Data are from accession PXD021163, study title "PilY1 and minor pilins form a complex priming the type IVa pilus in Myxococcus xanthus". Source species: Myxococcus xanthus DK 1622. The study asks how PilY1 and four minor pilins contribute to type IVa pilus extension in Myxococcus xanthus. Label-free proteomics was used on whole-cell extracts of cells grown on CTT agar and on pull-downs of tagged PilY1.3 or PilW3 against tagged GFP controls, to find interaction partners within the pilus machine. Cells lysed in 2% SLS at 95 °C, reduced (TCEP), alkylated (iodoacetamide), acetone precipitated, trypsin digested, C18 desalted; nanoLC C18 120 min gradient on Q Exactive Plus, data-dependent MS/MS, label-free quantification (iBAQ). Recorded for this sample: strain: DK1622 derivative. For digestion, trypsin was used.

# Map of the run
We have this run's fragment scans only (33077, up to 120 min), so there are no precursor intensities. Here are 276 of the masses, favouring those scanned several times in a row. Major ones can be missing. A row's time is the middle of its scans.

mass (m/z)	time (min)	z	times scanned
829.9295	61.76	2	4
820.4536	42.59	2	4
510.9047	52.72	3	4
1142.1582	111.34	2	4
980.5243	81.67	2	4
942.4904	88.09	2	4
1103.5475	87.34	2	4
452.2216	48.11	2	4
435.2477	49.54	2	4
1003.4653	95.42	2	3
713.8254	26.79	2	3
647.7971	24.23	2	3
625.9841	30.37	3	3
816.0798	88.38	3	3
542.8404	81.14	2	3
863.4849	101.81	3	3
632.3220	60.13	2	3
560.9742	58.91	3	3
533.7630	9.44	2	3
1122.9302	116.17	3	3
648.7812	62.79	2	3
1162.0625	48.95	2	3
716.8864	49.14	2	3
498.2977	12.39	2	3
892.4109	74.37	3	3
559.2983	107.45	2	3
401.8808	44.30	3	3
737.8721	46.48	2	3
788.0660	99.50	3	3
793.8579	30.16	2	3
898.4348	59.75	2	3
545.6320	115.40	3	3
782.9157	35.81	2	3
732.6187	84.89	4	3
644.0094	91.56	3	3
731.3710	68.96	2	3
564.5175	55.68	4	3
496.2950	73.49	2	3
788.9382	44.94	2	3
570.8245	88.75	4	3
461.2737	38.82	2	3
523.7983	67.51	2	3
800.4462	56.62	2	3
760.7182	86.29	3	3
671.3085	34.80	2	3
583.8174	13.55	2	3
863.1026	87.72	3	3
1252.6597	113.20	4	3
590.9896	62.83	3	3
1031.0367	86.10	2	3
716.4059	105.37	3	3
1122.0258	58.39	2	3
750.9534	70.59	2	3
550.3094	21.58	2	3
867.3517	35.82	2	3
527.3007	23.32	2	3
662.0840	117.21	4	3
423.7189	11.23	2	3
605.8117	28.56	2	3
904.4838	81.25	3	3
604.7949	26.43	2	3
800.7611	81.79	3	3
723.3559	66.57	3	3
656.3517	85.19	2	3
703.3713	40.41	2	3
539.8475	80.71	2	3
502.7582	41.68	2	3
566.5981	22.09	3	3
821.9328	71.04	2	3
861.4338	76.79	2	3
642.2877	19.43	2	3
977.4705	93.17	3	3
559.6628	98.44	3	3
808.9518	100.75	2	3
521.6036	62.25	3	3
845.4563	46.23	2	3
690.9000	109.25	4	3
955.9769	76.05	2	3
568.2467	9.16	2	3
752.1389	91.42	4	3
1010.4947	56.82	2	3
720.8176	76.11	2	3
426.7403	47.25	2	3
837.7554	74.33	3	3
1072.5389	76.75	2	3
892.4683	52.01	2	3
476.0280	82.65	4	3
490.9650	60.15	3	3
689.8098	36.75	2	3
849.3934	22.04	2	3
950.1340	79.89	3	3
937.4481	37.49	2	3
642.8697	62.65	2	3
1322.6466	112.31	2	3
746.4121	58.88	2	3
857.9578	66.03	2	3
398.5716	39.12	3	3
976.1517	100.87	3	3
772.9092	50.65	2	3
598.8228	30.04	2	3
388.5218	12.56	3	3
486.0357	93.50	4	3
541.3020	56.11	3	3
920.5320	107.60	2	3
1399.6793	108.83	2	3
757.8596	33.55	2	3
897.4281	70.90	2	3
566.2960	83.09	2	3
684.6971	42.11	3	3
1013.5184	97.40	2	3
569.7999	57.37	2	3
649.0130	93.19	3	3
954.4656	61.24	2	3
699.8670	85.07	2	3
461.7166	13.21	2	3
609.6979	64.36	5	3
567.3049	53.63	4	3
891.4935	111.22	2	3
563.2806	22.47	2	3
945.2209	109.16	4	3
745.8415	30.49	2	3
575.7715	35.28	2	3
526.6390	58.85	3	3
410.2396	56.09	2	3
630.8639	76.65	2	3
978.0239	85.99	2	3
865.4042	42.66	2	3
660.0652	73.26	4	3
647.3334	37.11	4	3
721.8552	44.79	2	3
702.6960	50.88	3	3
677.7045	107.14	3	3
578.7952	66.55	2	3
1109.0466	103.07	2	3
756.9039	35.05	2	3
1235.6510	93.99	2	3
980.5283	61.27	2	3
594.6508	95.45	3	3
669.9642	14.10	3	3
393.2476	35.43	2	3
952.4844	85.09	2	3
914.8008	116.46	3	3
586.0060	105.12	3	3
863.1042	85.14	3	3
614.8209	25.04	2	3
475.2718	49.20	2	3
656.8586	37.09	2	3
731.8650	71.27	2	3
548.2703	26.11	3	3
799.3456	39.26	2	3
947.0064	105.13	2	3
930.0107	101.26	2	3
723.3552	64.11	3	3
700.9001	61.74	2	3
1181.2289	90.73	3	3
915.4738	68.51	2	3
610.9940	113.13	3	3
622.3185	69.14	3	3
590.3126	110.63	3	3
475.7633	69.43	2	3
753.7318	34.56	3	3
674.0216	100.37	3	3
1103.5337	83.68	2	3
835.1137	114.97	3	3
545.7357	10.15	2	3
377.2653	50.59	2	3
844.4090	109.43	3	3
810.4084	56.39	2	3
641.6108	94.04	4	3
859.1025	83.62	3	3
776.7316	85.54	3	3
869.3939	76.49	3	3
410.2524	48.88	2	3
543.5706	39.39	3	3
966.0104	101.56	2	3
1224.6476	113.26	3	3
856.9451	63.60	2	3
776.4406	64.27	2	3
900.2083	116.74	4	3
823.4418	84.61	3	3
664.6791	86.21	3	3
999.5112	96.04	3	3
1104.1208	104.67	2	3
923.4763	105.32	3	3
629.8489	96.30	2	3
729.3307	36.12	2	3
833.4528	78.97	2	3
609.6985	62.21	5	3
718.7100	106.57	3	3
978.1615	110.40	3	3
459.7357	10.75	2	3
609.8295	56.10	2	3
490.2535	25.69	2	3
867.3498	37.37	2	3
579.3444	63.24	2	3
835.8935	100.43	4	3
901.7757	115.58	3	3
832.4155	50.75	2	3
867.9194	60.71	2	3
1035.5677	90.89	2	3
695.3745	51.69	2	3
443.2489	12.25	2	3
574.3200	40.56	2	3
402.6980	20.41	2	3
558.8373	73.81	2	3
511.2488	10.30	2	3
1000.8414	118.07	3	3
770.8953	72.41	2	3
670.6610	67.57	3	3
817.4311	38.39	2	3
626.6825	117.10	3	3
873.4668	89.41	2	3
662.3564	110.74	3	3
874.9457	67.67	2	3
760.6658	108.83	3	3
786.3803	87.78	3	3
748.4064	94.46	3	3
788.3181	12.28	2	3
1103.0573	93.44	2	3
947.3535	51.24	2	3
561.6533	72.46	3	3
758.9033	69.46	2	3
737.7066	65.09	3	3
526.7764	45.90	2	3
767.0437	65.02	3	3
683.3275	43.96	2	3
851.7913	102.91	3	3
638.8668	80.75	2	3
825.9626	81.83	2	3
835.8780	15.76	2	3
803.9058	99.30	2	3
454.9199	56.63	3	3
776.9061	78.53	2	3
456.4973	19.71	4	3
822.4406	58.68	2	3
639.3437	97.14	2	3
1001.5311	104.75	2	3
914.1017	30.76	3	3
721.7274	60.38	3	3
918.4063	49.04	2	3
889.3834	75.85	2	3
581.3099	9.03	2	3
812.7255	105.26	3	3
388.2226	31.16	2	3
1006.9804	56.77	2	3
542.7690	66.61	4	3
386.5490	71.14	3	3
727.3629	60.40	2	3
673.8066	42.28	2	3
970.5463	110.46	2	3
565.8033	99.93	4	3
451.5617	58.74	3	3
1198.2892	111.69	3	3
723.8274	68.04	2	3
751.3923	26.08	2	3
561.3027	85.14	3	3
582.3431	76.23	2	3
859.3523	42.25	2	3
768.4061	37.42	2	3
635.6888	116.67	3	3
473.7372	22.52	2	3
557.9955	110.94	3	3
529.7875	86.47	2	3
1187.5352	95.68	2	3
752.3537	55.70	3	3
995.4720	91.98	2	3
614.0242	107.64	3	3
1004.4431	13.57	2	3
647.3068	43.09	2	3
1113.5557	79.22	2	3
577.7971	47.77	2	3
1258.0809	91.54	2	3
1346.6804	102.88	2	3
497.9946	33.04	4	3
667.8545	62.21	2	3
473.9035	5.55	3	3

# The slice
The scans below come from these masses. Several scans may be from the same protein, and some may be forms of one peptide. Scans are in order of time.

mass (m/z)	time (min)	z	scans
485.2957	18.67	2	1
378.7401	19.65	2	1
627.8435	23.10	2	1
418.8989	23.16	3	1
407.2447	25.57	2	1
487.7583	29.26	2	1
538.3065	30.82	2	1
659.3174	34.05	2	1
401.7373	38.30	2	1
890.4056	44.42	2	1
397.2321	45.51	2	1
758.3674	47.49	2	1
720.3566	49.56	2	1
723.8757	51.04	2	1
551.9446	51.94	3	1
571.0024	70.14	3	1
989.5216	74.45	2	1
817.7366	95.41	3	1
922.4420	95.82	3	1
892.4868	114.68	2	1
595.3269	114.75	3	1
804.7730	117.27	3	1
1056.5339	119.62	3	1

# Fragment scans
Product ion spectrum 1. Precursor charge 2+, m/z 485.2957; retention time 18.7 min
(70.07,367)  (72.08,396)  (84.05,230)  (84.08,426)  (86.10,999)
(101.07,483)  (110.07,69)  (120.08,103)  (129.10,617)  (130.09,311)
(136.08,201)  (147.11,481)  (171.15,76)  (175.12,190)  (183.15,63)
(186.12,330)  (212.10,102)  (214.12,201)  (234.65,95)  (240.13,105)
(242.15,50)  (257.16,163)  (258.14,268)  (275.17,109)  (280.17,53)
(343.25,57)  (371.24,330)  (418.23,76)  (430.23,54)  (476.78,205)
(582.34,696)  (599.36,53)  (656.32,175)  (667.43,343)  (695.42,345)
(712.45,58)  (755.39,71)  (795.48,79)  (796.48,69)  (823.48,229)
ID: RTLPNLQK
Estimated probability: 99%
Source protein: Large ribosomal subunit protein bL28 (rpmB, Q1D8W1)
Explained peaks: {"imm. P": 70.07, "imm. Q-NH3": 84.05, "imm. K-NH3": 84.08, "imm. L/I": 86.10, "imm. Q": 101.07, "y(1)-H2O": 129.10, "y(1)-NH3": 130.09, "y(1)": 147.11, "int. PN": 212.10, "b(4)^2+": 234.65, "int. LQ": 242.15, "y(2)-H2O": 257.16, "y(2)-NH3": 258.14, "y(2)": 275.17, "a(3)": 343.25, "b(3)": 371.24, "parent-NH3^2+": 476.78, "b(5)": 582.34, "y(5)": 599.36, "a(6)": 667.43, "b(6)": 695.42, "a(7)": 795.48, "b(7)": 823.48}

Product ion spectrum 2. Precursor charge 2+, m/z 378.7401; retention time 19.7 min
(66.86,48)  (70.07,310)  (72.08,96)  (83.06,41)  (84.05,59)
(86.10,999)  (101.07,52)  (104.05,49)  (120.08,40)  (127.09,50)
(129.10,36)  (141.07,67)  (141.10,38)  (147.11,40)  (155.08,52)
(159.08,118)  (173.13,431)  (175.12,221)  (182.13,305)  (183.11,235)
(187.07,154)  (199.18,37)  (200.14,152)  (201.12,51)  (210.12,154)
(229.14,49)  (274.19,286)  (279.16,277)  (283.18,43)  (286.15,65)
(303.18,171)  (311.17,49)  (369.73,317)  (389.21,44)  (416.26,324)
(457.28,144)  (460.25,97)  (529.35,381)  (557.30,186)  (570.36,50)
ID: GAVLLQR
Estimated probability: 99%
Source protein: Beta-ketoacyl synthase N-terminal domain-containing protein (MXAN_2097, Q1DAJ8)
Explained peaks: {"imm. V": 72.08, "imm. Q-NH3": 84.05, "imm. L/I": 86.10, "a(2)": 101.07, "y(1)": 175.12, "a(3)": 200.14, "b(3)-H2O": 210.12, "y(2)-NH3": 286.15, "y(2)": 303.18, "parent-H2O^2+": 369.73, "y(3)": 416.26, "y(4)": 529.35}

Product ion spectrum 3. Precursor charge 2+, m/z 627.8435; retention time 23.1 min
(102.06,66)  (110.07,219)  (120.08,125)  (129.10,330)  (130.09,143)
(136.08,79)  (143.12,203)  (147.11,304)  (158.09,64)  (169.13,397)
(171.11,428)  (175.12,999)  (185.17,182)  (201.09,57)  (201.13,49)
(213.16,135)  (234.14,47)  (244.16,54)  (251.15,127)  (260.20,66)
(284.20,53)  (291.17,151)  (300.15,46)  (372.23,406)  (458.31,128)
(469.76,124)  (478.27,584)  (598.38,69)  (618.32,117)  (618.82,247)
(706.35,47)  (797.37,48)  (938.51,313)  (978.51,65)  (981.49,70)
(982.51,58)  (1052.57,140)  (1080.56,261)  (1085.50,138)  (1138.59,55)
ID: VAEPDREALVR
Estimated probability: 99%
Source protein: Formate--tetrahydrofolate ligase (fhs, Q1DFW5)
Explained peaks: {"imm. E": 102.06, "a(2)": 143.12, "y(1)-NH3": 158.09, "b(2)": 171.11, "y(1)": 175.12, "int. LV-CO": 185.17, "int. AE": 201.09, "int. LV": 213.16, "int. ALV": 284.20, "b(3)": 300.15, "y(6)^2+": 372.23, "y(4)": 458.31, "y(8)-NH3^2+": 469.76, "y(8)^2+": 478.27, "b(7)": 797.37, "y(8)-NH3": 938.51, "b(9)": 981.49, "a(10)": 1052.57, "b(10)": 1080.56, "y(10)-NH3": 1138.59}

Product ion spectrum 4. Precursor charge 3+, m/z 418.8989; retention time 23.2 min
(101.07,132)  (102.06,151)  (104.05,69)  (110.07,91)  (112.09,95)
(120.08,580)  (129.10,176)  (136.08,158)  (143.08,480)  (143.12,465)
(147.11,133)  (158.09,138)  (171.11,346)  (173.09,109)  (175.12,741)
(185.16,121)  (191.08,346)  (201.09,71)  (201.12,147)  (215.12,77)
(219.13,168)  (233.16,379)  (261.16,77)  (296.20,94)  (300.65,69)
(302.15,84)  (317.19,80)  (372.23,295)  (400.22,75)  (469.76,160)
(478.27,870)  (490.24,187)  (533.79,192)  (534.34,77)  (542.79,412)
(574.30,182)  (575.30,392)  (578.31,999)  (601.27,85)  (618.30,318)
The same neutral mass as scan 3, in a different charge state and at about the same time. The peaks in common include that scan's b(2), y(1), y(6)^2+ and y(8)^2+.
ID: VAEPDREALVR
Estimated probability: 99%
Source protein: Formate--tetrahydrofolate ligase (fhs, Q1DFW5)
Explained peaks: {"imm. E": 102.06, "imm. R-NH3": 112.09, "a(2)": 143.12, "y(1)-NH3": 158.09, "b(2)": 171.11, "int. AE-CO": 173.09, "y(1)": 175.12, "int. AE": 201.09, "y(6)^2+": 372.23, "y(8)-NH3^2+": 469.76, "y(8)^2+": 478.27, "y(9)-H2O^2+": 533.79, "y(9)^2+": 542.79, "y(10)^2+": 578.31}

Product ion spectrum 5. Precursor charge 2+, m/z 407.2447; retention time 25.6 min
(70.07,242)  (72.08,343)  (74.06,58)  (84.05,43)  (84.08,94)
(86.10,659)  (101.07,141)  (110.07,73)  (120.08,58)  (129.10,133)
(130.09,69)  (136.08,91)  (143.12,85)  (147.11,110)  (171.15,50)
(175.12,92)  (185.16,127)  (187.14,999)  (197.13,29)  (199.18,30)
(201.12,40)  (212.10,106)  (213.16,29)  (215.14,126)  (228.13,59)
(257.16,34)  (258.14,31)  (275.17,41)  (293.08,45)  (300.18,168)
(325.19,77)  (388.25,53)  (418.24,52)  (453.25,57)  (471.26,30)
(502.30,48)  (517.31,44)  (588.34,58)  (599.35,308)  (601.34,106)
Relative to scan 1, this peptide measures about 156.10 Da lighter. Shared peaks include that scan's y(1), y(2) and y(5). Shifted by that mass: that scan's b(3) to 215.14 (b(2) here).
ID: TLPNLQK
Estimated probability: 99%
Source protein: Large ribosomal subunit protein bL28 (rpmB, Q1D8W1)
Explained peaks: {"imm. P": 70.07, "a(1)": 74.06, "imm. Q-NH3": 84.05, "imm. K-NH3": 84.08, "imm. L/I": 86.10, "imm. Q": 101.07, "y(1)-H2O": 129.10, "y(1)-NH3": 130.09, "y(1)": 147.11, "a(2)": 187.14, "b(2)-H2O": 197.13, "int. PN": 212.10, "b(2)": 215.14, "y(2)-H2O": 257.16, "y(2)-NH3": 258.14, "y(2)": 275.17, "y(5)^2+": 300.18, "int. LPN": 325.19, "y(3)": 388.25, "int. PNLQ": 453.25, "y(4)": 502.30, "y(5)": 599.35}
Likely interfering peptide: GGLAVSGVR/2 at m/z 408.24, with y(1) 175.12, b(3) 228.13, y(4) 418.24, y(5) 517.31, y(6) 588.34

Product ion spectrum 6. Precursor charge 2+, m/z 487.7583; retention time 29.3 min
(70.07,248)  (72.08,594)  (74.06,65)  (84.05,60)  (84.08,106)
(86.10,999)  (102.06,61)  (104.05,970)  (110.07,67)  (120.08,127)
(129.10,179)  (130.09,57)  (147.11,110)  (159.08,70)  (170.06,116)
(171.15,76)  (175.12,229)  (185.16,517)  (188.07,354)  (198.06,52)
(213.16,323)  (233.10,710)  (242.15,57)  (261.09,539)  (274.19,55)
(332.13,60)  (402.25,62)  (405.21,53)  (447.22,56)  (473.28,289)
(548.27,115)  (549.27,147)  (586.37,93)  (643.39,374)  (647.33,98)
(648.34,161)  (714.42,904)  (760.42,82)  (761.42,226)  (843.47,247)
ID: MEAGLAQVR
Estimated probability: 99%
Source protein: Methyl accepting chemotaxis protein (MXAN_3668, Q1D668)
Explained peaks: {"imm. V": 72.08, "imm. E-H2O": 84.05, "imm. L/I": 86.10, "imm. E": 102.06, "imm. M": 104.05, "y(1)": 175.12, "a(2)": 233.10, "int. AGL": 242.15, "b(2)": 261.09, "y(2)": 274.19, "b(3)": 332.13, "y(3)": 402.25, "y(4)": 473.28, "y(5)": 586.37, "y(6)": 643.39, "y(7)": 714.42, "y(8)": 843.47}
Likely interfering peptide: VLIVTGGGEK/2 at m/z 486.79, with y(1) 147.11, b(2) 213.16, y(5) 447.22, y(6) 548.27, y(7) 647.33, y(8) 760.42

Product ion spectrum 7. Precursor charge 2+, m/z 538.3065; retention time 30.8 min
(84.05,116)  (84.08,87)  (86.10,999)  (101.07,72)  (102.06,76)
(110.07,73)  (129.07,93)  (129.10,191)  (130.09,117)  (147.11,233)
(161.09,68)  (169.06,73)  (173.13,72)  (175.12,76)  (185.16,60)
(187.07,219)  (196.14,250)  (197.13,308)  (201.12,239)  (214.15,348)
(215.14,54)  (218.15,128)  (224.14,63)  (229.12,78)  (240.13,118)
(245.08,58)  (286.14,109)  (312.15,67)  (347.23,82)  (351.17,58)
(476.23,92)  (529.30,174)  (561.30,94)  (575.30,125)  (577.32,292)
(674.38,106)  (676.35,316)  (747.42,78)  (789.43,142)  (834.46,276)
ID: QISGITETVK
Estimated probability: 90%
Source protein: Methyl accepting chemotaxis protein (MXAN_3668, Q1D668)
Explained peaks: {"imm. E-H2O": 84.05, "imm. K-NH3": 84.08, "imm. L/I": 86.10, "a(1)": 101.07, "imm. E": 102.06, "y(1)-H2O": 129.10, "y(1)-NH3": 130.09, "y(1)": 147.11, "int. IS-CO": 173.13, "int. IT-H2O": 197.13, "int. IS": 201.12, "a(2)": 214.15, "int. IT": 215.14, "b(2)-H2O": 224.14, "b(3)-NH3": 312.15, "y(3)": 347.23, "parent-H2O^2+": 529.30, "y(5)": 577.32, "y(7)": 747.42, "y(8)": 834.46}
Likely interfering peptide: EGVITVEEAK/2 at m/z 537.79, with b(2) 187.07, y(2) 218.15, b(3) 286.14, y(5) 575.30, y(6) 676.35, y(7) 789.43

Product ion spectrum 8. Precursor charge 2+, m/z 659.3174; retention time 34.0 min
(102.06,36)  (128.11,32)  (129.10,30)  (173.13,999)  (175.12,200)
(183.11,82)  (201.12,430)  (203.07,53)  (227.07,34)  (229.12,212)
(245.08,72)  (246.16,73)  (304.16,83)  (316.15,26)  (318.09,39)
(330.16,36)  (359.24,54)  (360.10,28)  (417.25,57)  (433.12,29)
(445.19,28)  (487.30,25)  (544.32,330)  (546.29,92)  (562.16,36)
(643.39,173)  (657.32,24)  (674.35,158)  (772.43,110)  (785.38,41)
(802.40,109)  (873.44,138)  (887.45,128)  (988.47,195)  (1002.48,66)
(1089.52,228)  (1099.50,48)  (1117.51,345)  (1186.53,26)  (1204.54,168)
ID: IDSDDEVGQLAR
Estimated probability: 99%
Source protein: Methyl accepting chemotaxis protein (MXAN_3668, Q1D668)
Explained peaks: {"imm. E": 102.06, "y(1)": 175.12, "a(2)": 201.12, "int. DS": 203.07, "int. DE-H2O": 227.07, "b(2)": 229.12, "int. DE": 245.08, "y(2)": 246.16, "b(3)": 316.15, "int. DSD": 318.09, "y(3)": 359.24, "int. DDE": 360.10, "int. DSDD": 433.12, "y(4)": 487.30, "y(5)": 544.32, "y(6)": 643.39, "y(7)": 772.43, "y(8)": 887.45, "y(9)": 1002.48, "y(10)": 1089.52, "y(11)-H2O": 1186.53, "y(11)": 1204.54}

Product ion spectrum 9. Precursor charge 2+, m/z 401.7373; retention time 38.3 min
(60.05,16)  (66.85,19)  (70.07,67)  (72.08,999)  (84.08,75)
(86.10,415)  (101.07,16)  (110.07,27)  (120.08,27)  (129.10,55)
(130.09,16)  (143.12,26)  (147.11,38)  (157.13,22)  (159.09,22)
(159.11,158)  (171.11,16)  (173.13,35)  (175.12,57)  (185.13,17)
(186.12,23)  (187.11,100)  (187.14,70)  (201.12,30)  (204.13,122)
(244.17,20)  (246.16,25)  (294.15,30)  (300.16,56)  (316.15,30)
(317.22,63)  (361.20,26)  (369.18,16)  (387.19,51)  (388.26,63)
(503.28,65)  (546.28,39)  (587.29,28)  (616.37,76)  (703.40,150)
ID: VSLDALGK
Estimated probability: 99%
Source protein: Formate--tetrahydrofolate ligase (fhs, Q1DFW5)
Explained peaks: {"imm. S": 60.05, "imm. V": 72.08, "imm. K-NH3": 84.08, "imm. L/I": 86.10, "y(1)-H2O": 129.10, "y(1)-NH3": 130.09, "int. LG-CO": 143.12, "y(1)": 147.11, "int. AL-CO": 157.13, "a(2)": 159.11, "int. LG": 171.11, "int. SL-CO": 173.13, "int. AL": 185.13, "y(2)-H2O": 186.12, "b(2)": 187.11, "int. SL": 201.12, "y(2)": 204.13, "int. LDA": 300.16, "int. SLD": 316.15, "y(3)": 317.22, "int. SLDA": 387.19, "y(4)": 388.26, "y(5)": 503.28, "y(6)": 616.37, "y(7)": 703.40}

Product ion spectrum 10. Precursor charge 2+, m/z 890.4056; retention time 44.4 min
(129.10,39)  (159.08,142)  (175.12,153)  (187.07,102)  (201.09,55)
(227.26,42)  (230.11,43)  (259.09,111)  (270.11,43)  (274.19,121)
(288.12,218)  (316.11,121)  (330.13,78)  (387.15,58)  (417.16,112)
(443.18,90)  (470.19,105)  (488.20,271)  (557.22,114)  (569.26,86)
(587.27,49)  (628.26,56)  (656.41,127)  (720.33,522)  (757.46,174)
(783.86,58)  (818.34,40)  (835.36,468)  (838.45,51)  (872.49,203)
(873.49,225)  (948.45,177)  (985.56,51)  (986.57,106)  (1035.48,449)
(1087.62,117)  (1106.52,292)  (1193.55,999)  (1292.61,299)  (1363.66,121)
ID: TGEEAVSASIDGMEEVR
Estimated probability: 99%
Source protein: Methyl accepting chemotaxis protein (MXAN_3668, Q1D668)
Explained peaks: {"b(2)": 159.08, "y(1)": 175.12, "int. GE": 187.07, "int. EA": 201.09, "int. EE": 259.09, "b(3)-H2O": 270.11, "y(2)": 274.19, "b(3)": 288.12, "int. GEE": 316.11, "int. EEA": 330.13, "int. GEEA": 387.15, "b(4)": 417.16, "b(5)-H2O": 470.19, "b(5)": 488.20, "b(6)-H2O": 569.26, "b(6)": 587.27, "y(6)": 720.33, "y(7)-NH3": 818.34, "y(7)": 835.36, "y(8)": 948.45, "y(9)": 1035.48, "y(10)": 1106.52, "y(11)": 1193.55, "y(12)": 1292.61, "y(13)": 1363.66}

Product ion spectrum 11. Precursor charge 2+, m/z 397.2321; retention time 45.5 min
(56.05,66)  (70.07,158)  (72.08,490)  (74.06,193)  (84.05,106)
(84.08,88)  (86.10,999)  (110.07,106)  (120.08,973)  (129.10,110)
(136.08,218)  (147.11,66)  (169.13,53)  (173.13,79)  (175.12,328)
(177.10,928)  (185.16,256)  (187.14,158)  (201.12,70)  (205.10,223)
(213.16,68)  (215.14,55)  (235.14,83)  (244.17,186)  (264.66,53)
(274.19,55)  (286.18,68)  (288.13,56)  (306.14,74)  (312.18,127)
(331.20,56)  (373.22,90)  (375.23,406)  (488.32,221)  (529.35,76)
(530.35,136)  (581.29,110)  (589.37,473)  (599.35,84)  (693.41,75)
ID: GFTLTVR
Estimated probability: 99%
Source protein: Formate--tetrahydrofolate ligase (fhs, Q1DFW5)
Explained peaks: {"imm. V": 72.08, "imm. T": 74.06, "imm. L/I": 86.10, "imm. F": 120.08, "int. TV-CO": 173.13, "y(1)": 175.12, "a(2)": 177.10, "int. TL-CO": 187.14, "int. TV": 201.12, "b(2)": 205.10, "int. TL": 215.14, "y(2)": 274.19, "y(5)-H2O^2+": 286.18, "b(3)-H2O": 288.13, "b(3)": 306.14, "y(3)": 375.23, "y(4)": 488.32, "y(5)": 589.37}

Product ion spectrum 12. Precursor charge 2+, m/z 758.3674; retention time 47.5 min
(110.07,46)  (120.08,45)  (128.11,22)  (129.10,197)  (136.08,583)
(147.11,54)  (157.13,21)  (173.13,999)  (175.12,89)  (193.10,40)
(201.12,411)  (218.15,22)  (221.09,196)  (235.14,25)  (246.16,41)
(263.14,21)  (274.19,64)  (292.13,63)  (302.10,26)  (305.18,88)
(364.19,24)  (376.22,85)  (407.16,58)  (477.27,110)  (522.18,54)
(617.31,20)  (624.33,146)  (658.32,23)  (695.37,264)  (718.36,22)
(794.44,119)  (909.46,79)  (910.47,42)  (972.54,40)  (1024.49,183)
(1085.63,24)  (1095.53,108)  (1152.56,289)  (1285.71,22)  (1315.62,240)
ID: TVYGADDVAFTASAK
Estimated probability: 99%
Source protein: Formate--tetrahydrofolate ligase (fhs, Q1DFW5)
Explained peaks: {"imm. F": 120.08, "y(1)-H2O": 129.10, "imm. Y": 136.08, "y(1)": 147.11, "a(2)": 173.13, "int. YG-CO": 193.10, "b(2)": 201.12, "y(2)": 218.15, "int. YG": 221.09, "int. VY-CO": 235.14, "int. VY": 263.14, "int. YGA": 292.13, "int. ADD": 302.10, "y(3)": 305.18, "b(3)": 364.19, "y(4)": 376.22, "int. YGAD": 407.16, "y(5)": 477.27, "y(6)": 624.33, "y(13)^2+": 658.32, "y(7)": 695.37, "y(8)": 794.44, "y(9)": 909.46, "y(10)": 1024.49, "y(11)": 1095.53, "y(12)": 1152.56, "y(13)": 1315.62}

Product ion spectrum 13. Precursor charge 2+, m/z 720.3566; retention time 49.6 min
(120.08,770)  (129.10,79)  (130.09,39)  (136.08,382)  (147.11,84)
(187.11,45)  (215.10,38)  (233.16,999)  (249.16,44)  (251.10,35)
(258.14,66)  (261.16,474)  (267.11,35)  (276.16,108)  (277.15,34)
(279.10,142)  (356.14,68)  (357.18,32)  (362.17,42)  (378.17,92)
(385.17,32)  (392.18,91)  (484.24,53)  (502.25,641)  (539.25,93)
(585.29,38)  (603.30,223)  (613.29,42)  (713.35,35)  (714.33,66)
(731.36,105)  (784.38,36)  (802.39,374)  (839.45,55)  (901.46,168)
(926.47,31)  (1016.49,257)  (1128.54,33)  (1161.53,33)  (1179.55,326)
ID: FLYDVAQTPEEK
Estimated probability: 99%
Source protein: Formate--tetrahydrofolate ligase (fhs, Q1DFW5)
Explained peaks: {"imm. F": 120.08, "y(1)-H2O": 129.10, "y(1)-NH3": 130.09, "imm. Y": 136.08, "y(1)": 147.11, "int. DV-CO": 187.11, "int. DV": 215.10, "a(2)": 233.16, "int. LY-CO": 249.16, "int. YD-CO": 251.10, "y(2)-H2O": 258.14, "b(2)": 261.16, "y(2)": 276.16, "int. LY": 277.15, "int. YD": 279.10, "int. PEE": 356.14, "y(6)-H2O^2+": 357.18, "int. YDV": 378.17, "int. LYD": 392.18, "y(4)-H2O": 484.24, "y(4)": 502.25, "b(4)": 539.25, "y(5)-H2O": 585.29, "y(5)": 603.30, "y(6)-H2O": 713.35, "y(6)-NH3": 714.33, "y(6)": 731.36, "y(7)-H2O": 784.38, "y(7)": 802.39, "y(8)": 901.46, "y(9)": 1016.49, "y(10)-H2O": 1161.53, "y(10)": 1179.55}

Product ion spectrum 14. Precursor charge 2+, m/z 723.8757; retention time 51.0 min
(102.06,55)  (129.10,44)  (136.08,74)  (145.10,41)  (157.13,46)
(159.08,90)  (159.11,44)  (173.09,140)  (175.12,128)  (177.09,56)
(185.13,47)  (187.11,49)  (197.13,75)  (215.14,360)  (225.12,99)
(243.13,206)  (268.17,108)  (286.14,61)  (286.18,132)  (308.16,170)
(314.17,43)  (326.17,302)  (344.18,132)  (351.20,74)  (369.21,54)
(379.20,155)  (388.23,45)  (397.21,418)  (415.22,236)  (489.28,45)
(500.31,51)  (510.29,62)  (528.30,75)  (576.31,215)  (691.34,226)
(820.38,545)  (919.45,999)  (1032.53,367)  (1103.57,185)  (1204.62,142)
ID: ELTAIVEDSTAAAR
Estimated probability: 99%
Source protein: Methyl accepting chemotaxis protein (MXAN_3668, Q1D668)
Explained peaks: {"a(1)": 102.06, "int. TA-CO": 145.10, "int. AI-CO": 157.13, "int. TA": 173.09, "y(1)": 175.12, "int. AI": 185.13, "a(2)": 215.14, "b(2)-H2O": 225.12, "b(2)": 243.13, "int. LTA-H2O": 268.17, "int. LTA": 286.18, "b(3)-H2O": 326.17, "b(3)": 344.18, "y(4)": 388.23, "b(4)-H2O": 397.21, "b(4)": 415.22, "y(5)": 489.28, "a(5)": 500.31, "b(5)-H2O": 510.29, "b(5)": 528.30, "y(6)": 576.31, "y(7)": 691.34, "y(8)": 820.38, "y(9)": 919.45, "y(10)": 1032.53, "y(11)": 1103.57, "y(12)": 1204.62}

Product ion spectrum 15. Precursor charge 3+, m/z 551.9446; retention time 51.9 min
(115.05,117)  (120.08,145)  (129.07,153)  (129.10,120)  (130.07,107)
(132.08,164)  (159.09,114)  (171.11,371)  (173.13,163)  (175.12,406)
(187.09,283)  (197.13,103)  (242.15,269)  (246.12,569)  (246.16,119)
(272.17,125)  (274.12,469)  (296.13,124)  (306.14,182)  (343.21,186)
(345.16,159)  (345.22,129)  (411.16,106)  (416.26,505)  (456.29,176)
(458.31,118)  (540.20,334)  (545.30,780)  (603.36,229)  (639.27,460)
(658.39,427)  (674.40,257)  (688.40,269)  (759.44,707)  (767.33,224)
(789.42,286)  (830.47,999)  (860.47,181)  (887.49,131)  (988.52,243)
ID: SAHDEVQQTLEAVAR
Estimated probability: 99%
Source protein: Methyl accepting chemotaxis protein (MXAN_3668, Q1D668)
Explained peaks: {"int. AV": 171.11, "y(1)": 175.12, "int. AVA": 242.15, "y(2)": 246.16, "b(3)": 296.13, "y(3)": 345.22, "b(4)": 411.16, "y(4)": 416.26, "b(5)": 540.20, "y(5)": 545.30, "b(6)": 639.27, "y(6)": 658.39, "y(7)": 759.44, "b(7)": 767.33, "y(8)": 887.49}

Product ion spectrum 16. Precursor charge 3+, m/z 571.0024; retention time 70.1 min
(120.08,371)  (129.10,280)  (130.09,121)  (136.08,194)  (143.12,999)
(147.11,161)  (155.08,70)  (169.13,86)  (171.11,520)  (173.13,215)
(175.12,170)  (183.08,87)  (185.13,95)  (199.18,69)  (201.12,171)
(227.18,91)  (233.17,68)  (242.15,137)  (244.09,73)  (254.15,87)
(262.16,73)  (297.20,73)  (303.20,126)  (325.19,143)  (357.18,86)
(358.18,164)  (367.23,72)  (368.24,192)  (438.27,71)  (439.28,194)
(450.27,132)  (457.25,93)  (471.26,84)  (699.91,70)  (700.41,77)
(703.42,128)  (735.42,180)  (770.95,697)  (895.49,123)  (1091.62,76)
ID: AVAALREPSLGPVFGVK
Estimated probability: 99%
Source protein: Formate--tetrahydrofolate ligase (fhs, Q1DFW5)
Explained peaks: {"imm. F": 120.08, "y(1)-H2O": 129.10, "y(1)-NH3": 130.09, "a(2)": 143.12, "y(1)": 147.11, "int. GP": 155.08, "b(2)": 171.11, "int. SL-CO": 173.13, "int. AL": 185.13, "int. SL": 201.12, "b(3)": 242.15, "int. GPV": 254.15, "y(3)": 303.20, "int. LGPV": 367.23, "y(4)": 450.27, "y(13)^2+": 699.91, "y(13)^2+ isotope": 700.41, "y(7)": 703.42, "y(14)^2+": 735.42, "y(15)^2+": 770.95, "b(9)": 895.49}

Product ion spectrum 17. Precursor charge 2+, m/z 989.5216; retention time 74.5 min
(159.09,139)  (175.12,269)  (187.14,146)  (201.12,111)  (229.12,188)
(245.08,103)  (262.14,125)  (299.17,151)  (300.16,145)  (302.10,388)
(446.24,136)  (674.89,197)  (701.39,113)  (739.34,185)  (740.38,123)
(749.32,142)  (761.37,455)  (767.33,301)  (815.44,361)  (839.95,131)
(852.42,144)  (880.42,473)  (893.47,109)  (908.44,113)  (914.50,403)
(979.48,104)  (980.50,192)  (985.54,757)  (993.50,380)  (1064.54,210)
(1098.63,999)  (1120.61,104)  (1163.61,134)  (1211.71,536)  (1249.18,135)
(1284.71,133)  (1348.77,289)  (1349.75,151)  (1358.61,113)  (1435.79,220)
ID: DLADQSHLLAVNAAIEAAR
Estimated probability: 99%
Source protein: Methyl accepting chemotaxis protein (MXAN_3668, Q1D668)
Explained peaks: {"y(1)": 175.12, "a(2)": 201.12, "b(2)": 229.12, "b(3)": 300.16, "y(4)": 446.24, "y(13)^2+": 674.89, "y(7)": 701.39, "b(7)-H2O": 749.32, "b(7)": 767.33, "y(8)": 815.44, "y(16)^2+": 839.95, "a(8)": 852.42, "b(8)": 880.42, "y(9)": 914.50, "y(10)": 985.54, "b(9)": 993.50, "b(10)": 1064.54, "y(11)": 1098.63, "b(11)": 1163.61, "y(12)": 1211.71, "y(13)": 1348.77, "y(14)": 1435.79}

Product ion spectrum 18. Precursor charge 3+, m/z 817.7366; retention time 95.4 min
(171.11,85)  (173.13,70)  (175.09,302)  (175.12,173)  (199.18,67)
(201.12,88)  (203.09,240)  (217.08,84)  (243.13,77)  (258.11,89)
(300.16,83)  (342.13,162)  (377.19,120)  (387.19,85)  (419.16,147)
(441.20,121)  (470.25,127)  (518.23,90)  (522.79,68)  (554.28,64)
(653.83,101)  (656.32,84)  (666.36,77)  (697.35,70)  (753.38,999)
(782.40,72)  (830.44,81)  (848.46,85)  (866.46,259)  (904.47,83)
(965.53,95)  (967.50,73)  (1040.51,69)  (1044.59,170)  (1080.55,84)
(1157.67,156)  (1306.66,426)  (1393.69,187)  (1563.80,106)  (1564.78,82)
ID: AMTDVGAELGLSPEDVLPWGTHR
Estimated probability: 99%
Source protein: Formate--tetrahydrofolate ligase (fhs, Q1DFW5)
Explained peaks: {"int. LG": 171.11, "int. LS-CO": 173.13, "a(2)": 175.09, "y(1)": 175.12, "int. LS": 201.12, "b(2)": 203.09, "int. TD": 217.08, "int. EL": 243.13, "int. GAE": 258.11, "int. ELG": 300.16, "int. PED": 342.13, "y(6)^2+": 377.19, "b(4)": 419.16, "int. PEDV": 441.20, "y(4)": 470.25, "b(5)": 518.23, "int. PEDVL": 554.28, "y(11)^2+": 653.83, "y(5)": 656.32, "y(12)^2+": 697.35, "y(6)": 753.38, "y(14)^2+": 782.40, "y(7)": 866.46, "y(8)": 965.53, "y(18)^2+": 967.50, "b(11)-H2O": 1040.51, "y(9)": 1080.55, "y(11)": 1306.66, "y(12)": 1393.69, "y(14)": 1563.80}

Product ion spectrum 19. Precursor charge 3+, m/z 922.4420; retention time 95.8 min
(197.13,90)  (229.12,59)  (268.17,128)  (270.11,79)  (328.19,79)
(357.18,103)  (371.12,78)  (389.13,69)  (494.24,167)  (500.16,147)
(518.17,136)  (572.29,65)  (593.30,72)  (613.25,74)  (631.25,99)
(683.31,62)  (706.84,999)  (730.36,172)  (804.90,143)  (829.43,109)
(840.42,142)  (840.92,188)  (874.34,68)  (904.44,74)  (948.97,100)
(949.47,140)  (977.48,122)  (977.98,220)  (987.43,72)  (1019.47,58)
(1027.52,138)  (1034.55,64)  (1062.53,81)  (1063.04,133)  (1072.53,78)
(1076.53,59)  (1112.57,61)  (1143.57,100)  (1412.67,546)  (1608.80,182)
ID: DGDTELQDLVAPVPGDAGWVHVGFDR
Estimated probability: 99%
Source protein: Methyl accepting chemotaxis protein (MXAN_3668, Q1D668)
Explained peaks: {"int. PV": 197.13, "int. DL": 229.12, "int. VAP": 268.17, "int. PGD": 270.11, "int. DLV": 328.19, "int. LQD": 357.18, "b(4)-H2O": 371.12, "b(4)": 389.13, "y(4)": 494.24, "b(5)-H2O": 500.16, "b(5)": 518.17, "y(10)^2+": 572.29, "y(5)": 593.30, "b(6)-H2O": 613.25, "b(6)": 631.25, "y(13)^2+": 706.84, "y(6)": 730.36, "y(15)^2+": 804.90, "y(7)": 829.43, "y(16)^2+": 840.42, "y(16)^2+ isotope": 840.92, "b(8)": 874.34, "b(9)": 987.43, "y(9)": 1072.53, "y(10)": 1143.57, "y(13)": 1412.67, "y(15)": 1608.80}

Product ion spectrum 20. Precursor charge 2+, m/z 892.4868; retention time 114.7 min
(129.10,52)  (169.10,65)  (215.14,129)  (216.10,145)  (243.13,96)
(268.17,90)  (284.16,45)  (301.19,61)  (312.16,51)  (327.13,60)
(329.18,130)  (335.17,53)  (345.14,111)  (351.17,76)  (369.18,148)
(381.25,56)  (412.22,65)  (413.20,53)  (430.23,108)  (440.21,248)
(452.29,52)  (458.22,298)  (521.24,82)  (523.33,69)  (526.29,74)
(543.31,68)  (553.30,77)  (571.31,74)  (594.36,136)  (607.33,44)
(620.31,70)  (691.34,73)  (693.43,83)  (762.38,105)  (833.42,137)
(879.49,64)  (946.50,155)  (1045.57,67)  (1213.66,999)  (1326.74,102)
ID: ELSGALPAVLAAAVADGMK
Estimated probability: 99%
Source protein: Methyl accepting chemotaxis protein (MXAN_3668, Q1D668)
Explained peaks: {"y(1)-H2O": 129.10, "int. PA": 169.10, "a(2)": 215.14, "int. SGA": 216.10, "b(2)": 243.13, "int. PAV": 268.17, "b(3)-H2O": 312.16, "int. LSGA": 329.18, "y(3)": 335.17, "b(4)-H2O": 369.18, "int. LPAV": 381.25, "a(5)": 430.23, "b(5)-H2O": 440.21, "int. PAVLA": 452.29, "b(5)": 458.22, "y(5)": 521.24, "int. PAVLAA": 523.33, "a(6)": 543.31, "b(6)-H2O": 553.30, "b(6)": 571.31, "y(13)^2+": 607.33, "y(6)": 620.31, "y(7)": 691.34, "y(8)": 762.38, "y(9)": 833.42, "y(10)": 946.50, "y(11)": 1045.57, "y(13)": 1213.66, "y(14)": 1326.74}

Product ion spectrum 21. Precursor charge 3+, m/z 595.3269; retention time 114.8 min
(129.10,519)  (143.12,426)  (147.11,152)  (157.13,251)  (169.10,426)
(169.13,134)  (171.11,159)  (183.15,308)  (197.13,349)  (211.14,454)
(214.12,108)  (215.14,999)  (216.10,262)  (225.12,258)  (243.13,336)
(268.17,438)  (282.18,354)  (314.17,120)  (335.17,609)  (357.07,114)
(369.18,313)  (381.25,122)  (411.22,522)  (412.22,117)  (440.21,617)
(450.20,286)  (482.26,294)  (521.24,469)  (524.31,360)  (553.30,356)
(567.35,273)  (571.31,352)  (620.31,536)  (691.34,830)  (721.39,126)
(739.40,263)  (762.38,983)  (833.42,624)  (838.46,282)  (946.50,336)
Same neutral mass as scan 20, in a different charge state and at about the same time. The peaks in common include that scan's b(6), y(3), y(5), y(6), y(7), y(8), y(9) and y(10).
ID: ELSGALPAVLAAAVADGMK
Estimated probability: 99%
Source protein: Methyl accepting chemotaxis protein (MXAN_3668, Q1D668)
Explained peaks: {"y(1)-H2O": 129.10, "int. AV-CO": 143.12, "y(1)": 147.11, "int. PA": 169.10, "int. AV": 171.11, "int. LP-CO": 183.15, "int. LP": 211.14, "int. AAA": 214.12, "a(2)": 215.14, "int. SGA": 216.10, "b(2)-H2O": 225.12, "b(2)": 243.13, "int. PAV": 268.17, "int. ALP": 282.18, "y(3)": 335.17, "b(4)-H2O": 369.18, "int. LPAV": 381.25, "b(5)-H2O": 440.21, "y(4)": 450.20, "y(5)": 521.24, "b(6)-H2O": 553.30, "b(6)": 571.31, "y(6)": 620.31, "y(7)": 691.34, "b(8)-H2O": 721.39, "b(8)": 739.40, "y(8)": 762.38, "y(9)": 833.42, "b(9)": 838.46, "y(10)": 946.50}

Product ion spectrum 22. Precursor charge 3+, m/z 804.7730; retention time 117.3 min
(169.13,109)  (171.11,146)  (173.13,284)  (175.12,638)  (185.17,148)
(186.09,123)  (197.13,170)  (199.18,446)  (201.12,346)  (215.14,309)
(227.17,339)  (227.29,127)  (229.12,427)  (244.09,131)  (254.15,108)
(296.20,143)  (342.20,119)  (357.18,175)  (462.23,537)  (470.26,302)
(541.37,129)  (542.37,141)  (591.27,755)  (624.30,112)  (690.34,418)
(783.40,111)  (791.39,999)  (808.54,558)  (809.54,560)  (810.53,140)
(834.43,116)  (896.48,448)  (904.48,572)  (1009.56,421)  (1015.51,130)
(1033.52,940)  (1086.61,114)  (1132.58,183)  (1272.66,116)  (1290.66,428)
ID: ILQDINQAIIGTVEITVEGTER
Estimated probability: 99%
Source protein: Methyl accepting chemotaxis protein (MXAN_3668, Q1D668)
Explained peaks: {"int. IG": 171.11, "int. TV-CO": 173.13, "y(1)": 175.12, "int. IT-H2O": 197.13, "a(2)": 199.18, "int. TV": 201.12, "int. IT": 215.14, "b(2)": 227.17, "int. DI": 229.12, "int. QD": 244.09, "int. VEI": 342.20, "int. LQD": 357.18, "y(4)": 462.23, "b(4)": 470.26, "y(5)": 591.27, "y(6)": 690.34, "y(7)": 791.39, "b(8)": 896.48, "y(8)": 904.48, "b(9)": 1009.56, "y(9)-H2O": 1015.51, "y(9)": 1033.52, "y(10)": 1132.58, "y(12)-H2O": 1272.66, "y(12)": 1290.66}

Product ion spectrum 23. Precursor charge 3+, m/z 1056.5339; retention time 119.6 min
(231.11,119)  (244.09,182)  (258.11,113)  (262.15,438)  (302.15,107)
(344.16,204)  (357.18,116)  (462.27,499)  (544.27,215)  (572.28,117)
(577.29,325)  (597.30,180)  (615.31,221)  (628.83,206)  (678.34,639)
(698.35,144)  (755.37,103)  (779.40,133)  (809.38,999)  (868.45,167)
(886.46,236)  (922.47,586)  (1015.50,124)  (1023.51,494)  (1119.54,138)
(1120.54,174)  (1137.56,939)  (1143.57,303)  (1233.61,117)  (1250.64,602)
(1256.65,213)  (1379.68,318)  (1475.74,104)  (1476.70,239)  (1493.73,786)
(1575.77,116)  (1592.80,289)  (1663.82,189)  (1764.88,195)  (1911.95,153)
ID: TVSQQATGIEQIFTAVNELNTLMTDTVSR
Estimated probability: 99%
Source protein: Methyl accepting chemotaxis protein (MXAN_3668, Q1D668)
Explained peaks: {"int. NE": 244.09, "int. EQ": 258.11, "y(2)": 262.15, "int. SQQ": 344.16, "int. NEL": 357.18, "y(4)": 462.27, "b(5)": 544.27, "y(5)": 577.29, "b(6)-H2O": 597.30, "b(6)": 615.31, "y(6)": 678.34, "b(7)-H2O": 698.35, "b(8)-H2O": 755.37, "y(7)": 809.38, "b(9)-H2O": 868.45, "b(9)": 886.46, "y(8)": 922.47, "b(10)": 1015.50, "y(9)": 1023.51, "y(10)-H2O": 1119.54, "y(10)-NH3": 1120.54, "y(10)": 1137.56, "b(11)": 1143.57, "y(11)-NH3": 1233.61, "y(11)": 1250.64, "b(12)": 1256.65, "y(12)": 1379.68, "y(13)-NH3": 1476.70, "y(13)": 1493.73, "y(14)": 1592.80, "y(15)": 1663.82, "y(16)": 1764.88, "y(17)": 1911.95}

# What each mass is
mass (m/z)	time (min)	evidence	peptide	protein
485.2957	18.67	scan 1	RTLPNLQK	rpmB
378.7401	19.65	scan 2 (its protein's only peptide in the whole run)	GAVLLQR	Beta-ketoacyl synthase N-terminal domain-containing protein (Q1DAJ8) (rests on one peptide)
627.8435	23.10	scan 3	VAEPDREALVR	fhs
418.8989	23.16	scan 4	VAEPDREALVR	fhs
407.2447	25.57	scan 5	TLPNLQK	rpmB
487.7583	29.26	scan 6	MEAGLAQVR	Methyl accepting chemotaxis protein (Q1D668)
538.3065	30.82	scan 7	QISGITETVK	Methyl accepting chemotaxis protein (Q1D668)
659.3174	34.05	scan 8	IDSDDEVGQLAR	Methyl accepting chemotaxis protein (Q1D668)
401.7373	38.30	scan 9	VSLDALGK	fhs
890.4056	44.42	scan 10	TGEEAVSASIDGMEEVR	Methyl accepting chemotaxis protein (Q1D668)
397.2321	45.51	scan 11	GFTLTVR	fhs
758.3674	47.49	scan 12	TVYGADDVAFTASAK	fhs
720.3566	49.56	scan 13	FLYDVAQTPEEK	fhs
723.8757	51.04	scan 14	ELTAIVEDSTAAAR	Methyl accepting chemotaxis protein (Q1D668)
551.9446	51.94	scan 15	SAHDEVQQTLEAVAR	Methyl accepting chemotaxis protein (Q1D668)
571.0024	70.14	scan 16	AVAALREPSLGPVFGVK	fhs
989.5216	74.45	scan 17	DLADQSHLLAVNAAIEAAR	Methyl accepting chemotaxis protein (Q1D668)
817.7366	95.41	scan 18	AMTDVGAELGLSPEDVLPWGTHR	fhs
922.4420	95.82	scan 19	DGDTELQDLVAPVPGDAGWVHVGFDR	Methyl accepting chemotaxis protein (Q1D668)
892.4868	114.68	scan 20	ELSGALPAVLAAAVADGMK	Methyl accepting chemotaxis protein (Q1D668)
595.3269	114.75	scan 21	ELSGALPAVLAAAVADGMK	Methyl accepting chemotaxis protein (Q1D668)
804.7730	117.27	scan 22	ILQDINQAIIGTVEITVEGTER	Methyl accepting chemotaxis protein (Q1D668)
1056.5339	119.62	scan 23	TVSQQATGIEQIFTAVNELNTLMTDTVSR	Methyl accepting chemotaxis protein (Q1D668)

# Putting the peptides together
- Scans 1 and 5: 2 peptides of Large ribosomal subunit protein bL28 (rpmB, Q1D8W1). These scans cover residues 28-35 of its 63 residues.
- Scans 3, 4, 9, 11, 12, 13, 16 and 18: 7 peptides of Formate--tetrahydrofolate ligase (fhs, Q1DFW5). These scans cover residues 5-27, 30-37, 78-94, 334-344, 428-439, 446-460 and 497-503 of its 551 residues.
- Scans 6, 7, 8, 10, 14, 15, 17, 19, 20, 21, 22 and 23: 11 peptides of Methyl accepting chemotaxis protein (MXAN_3668, Q1D668). These scans cover residues 42-60, 62-76, 121-146, 208-219, 304-320, 339-367, 399-429, 437-450 and 455-483 of its 510 residues.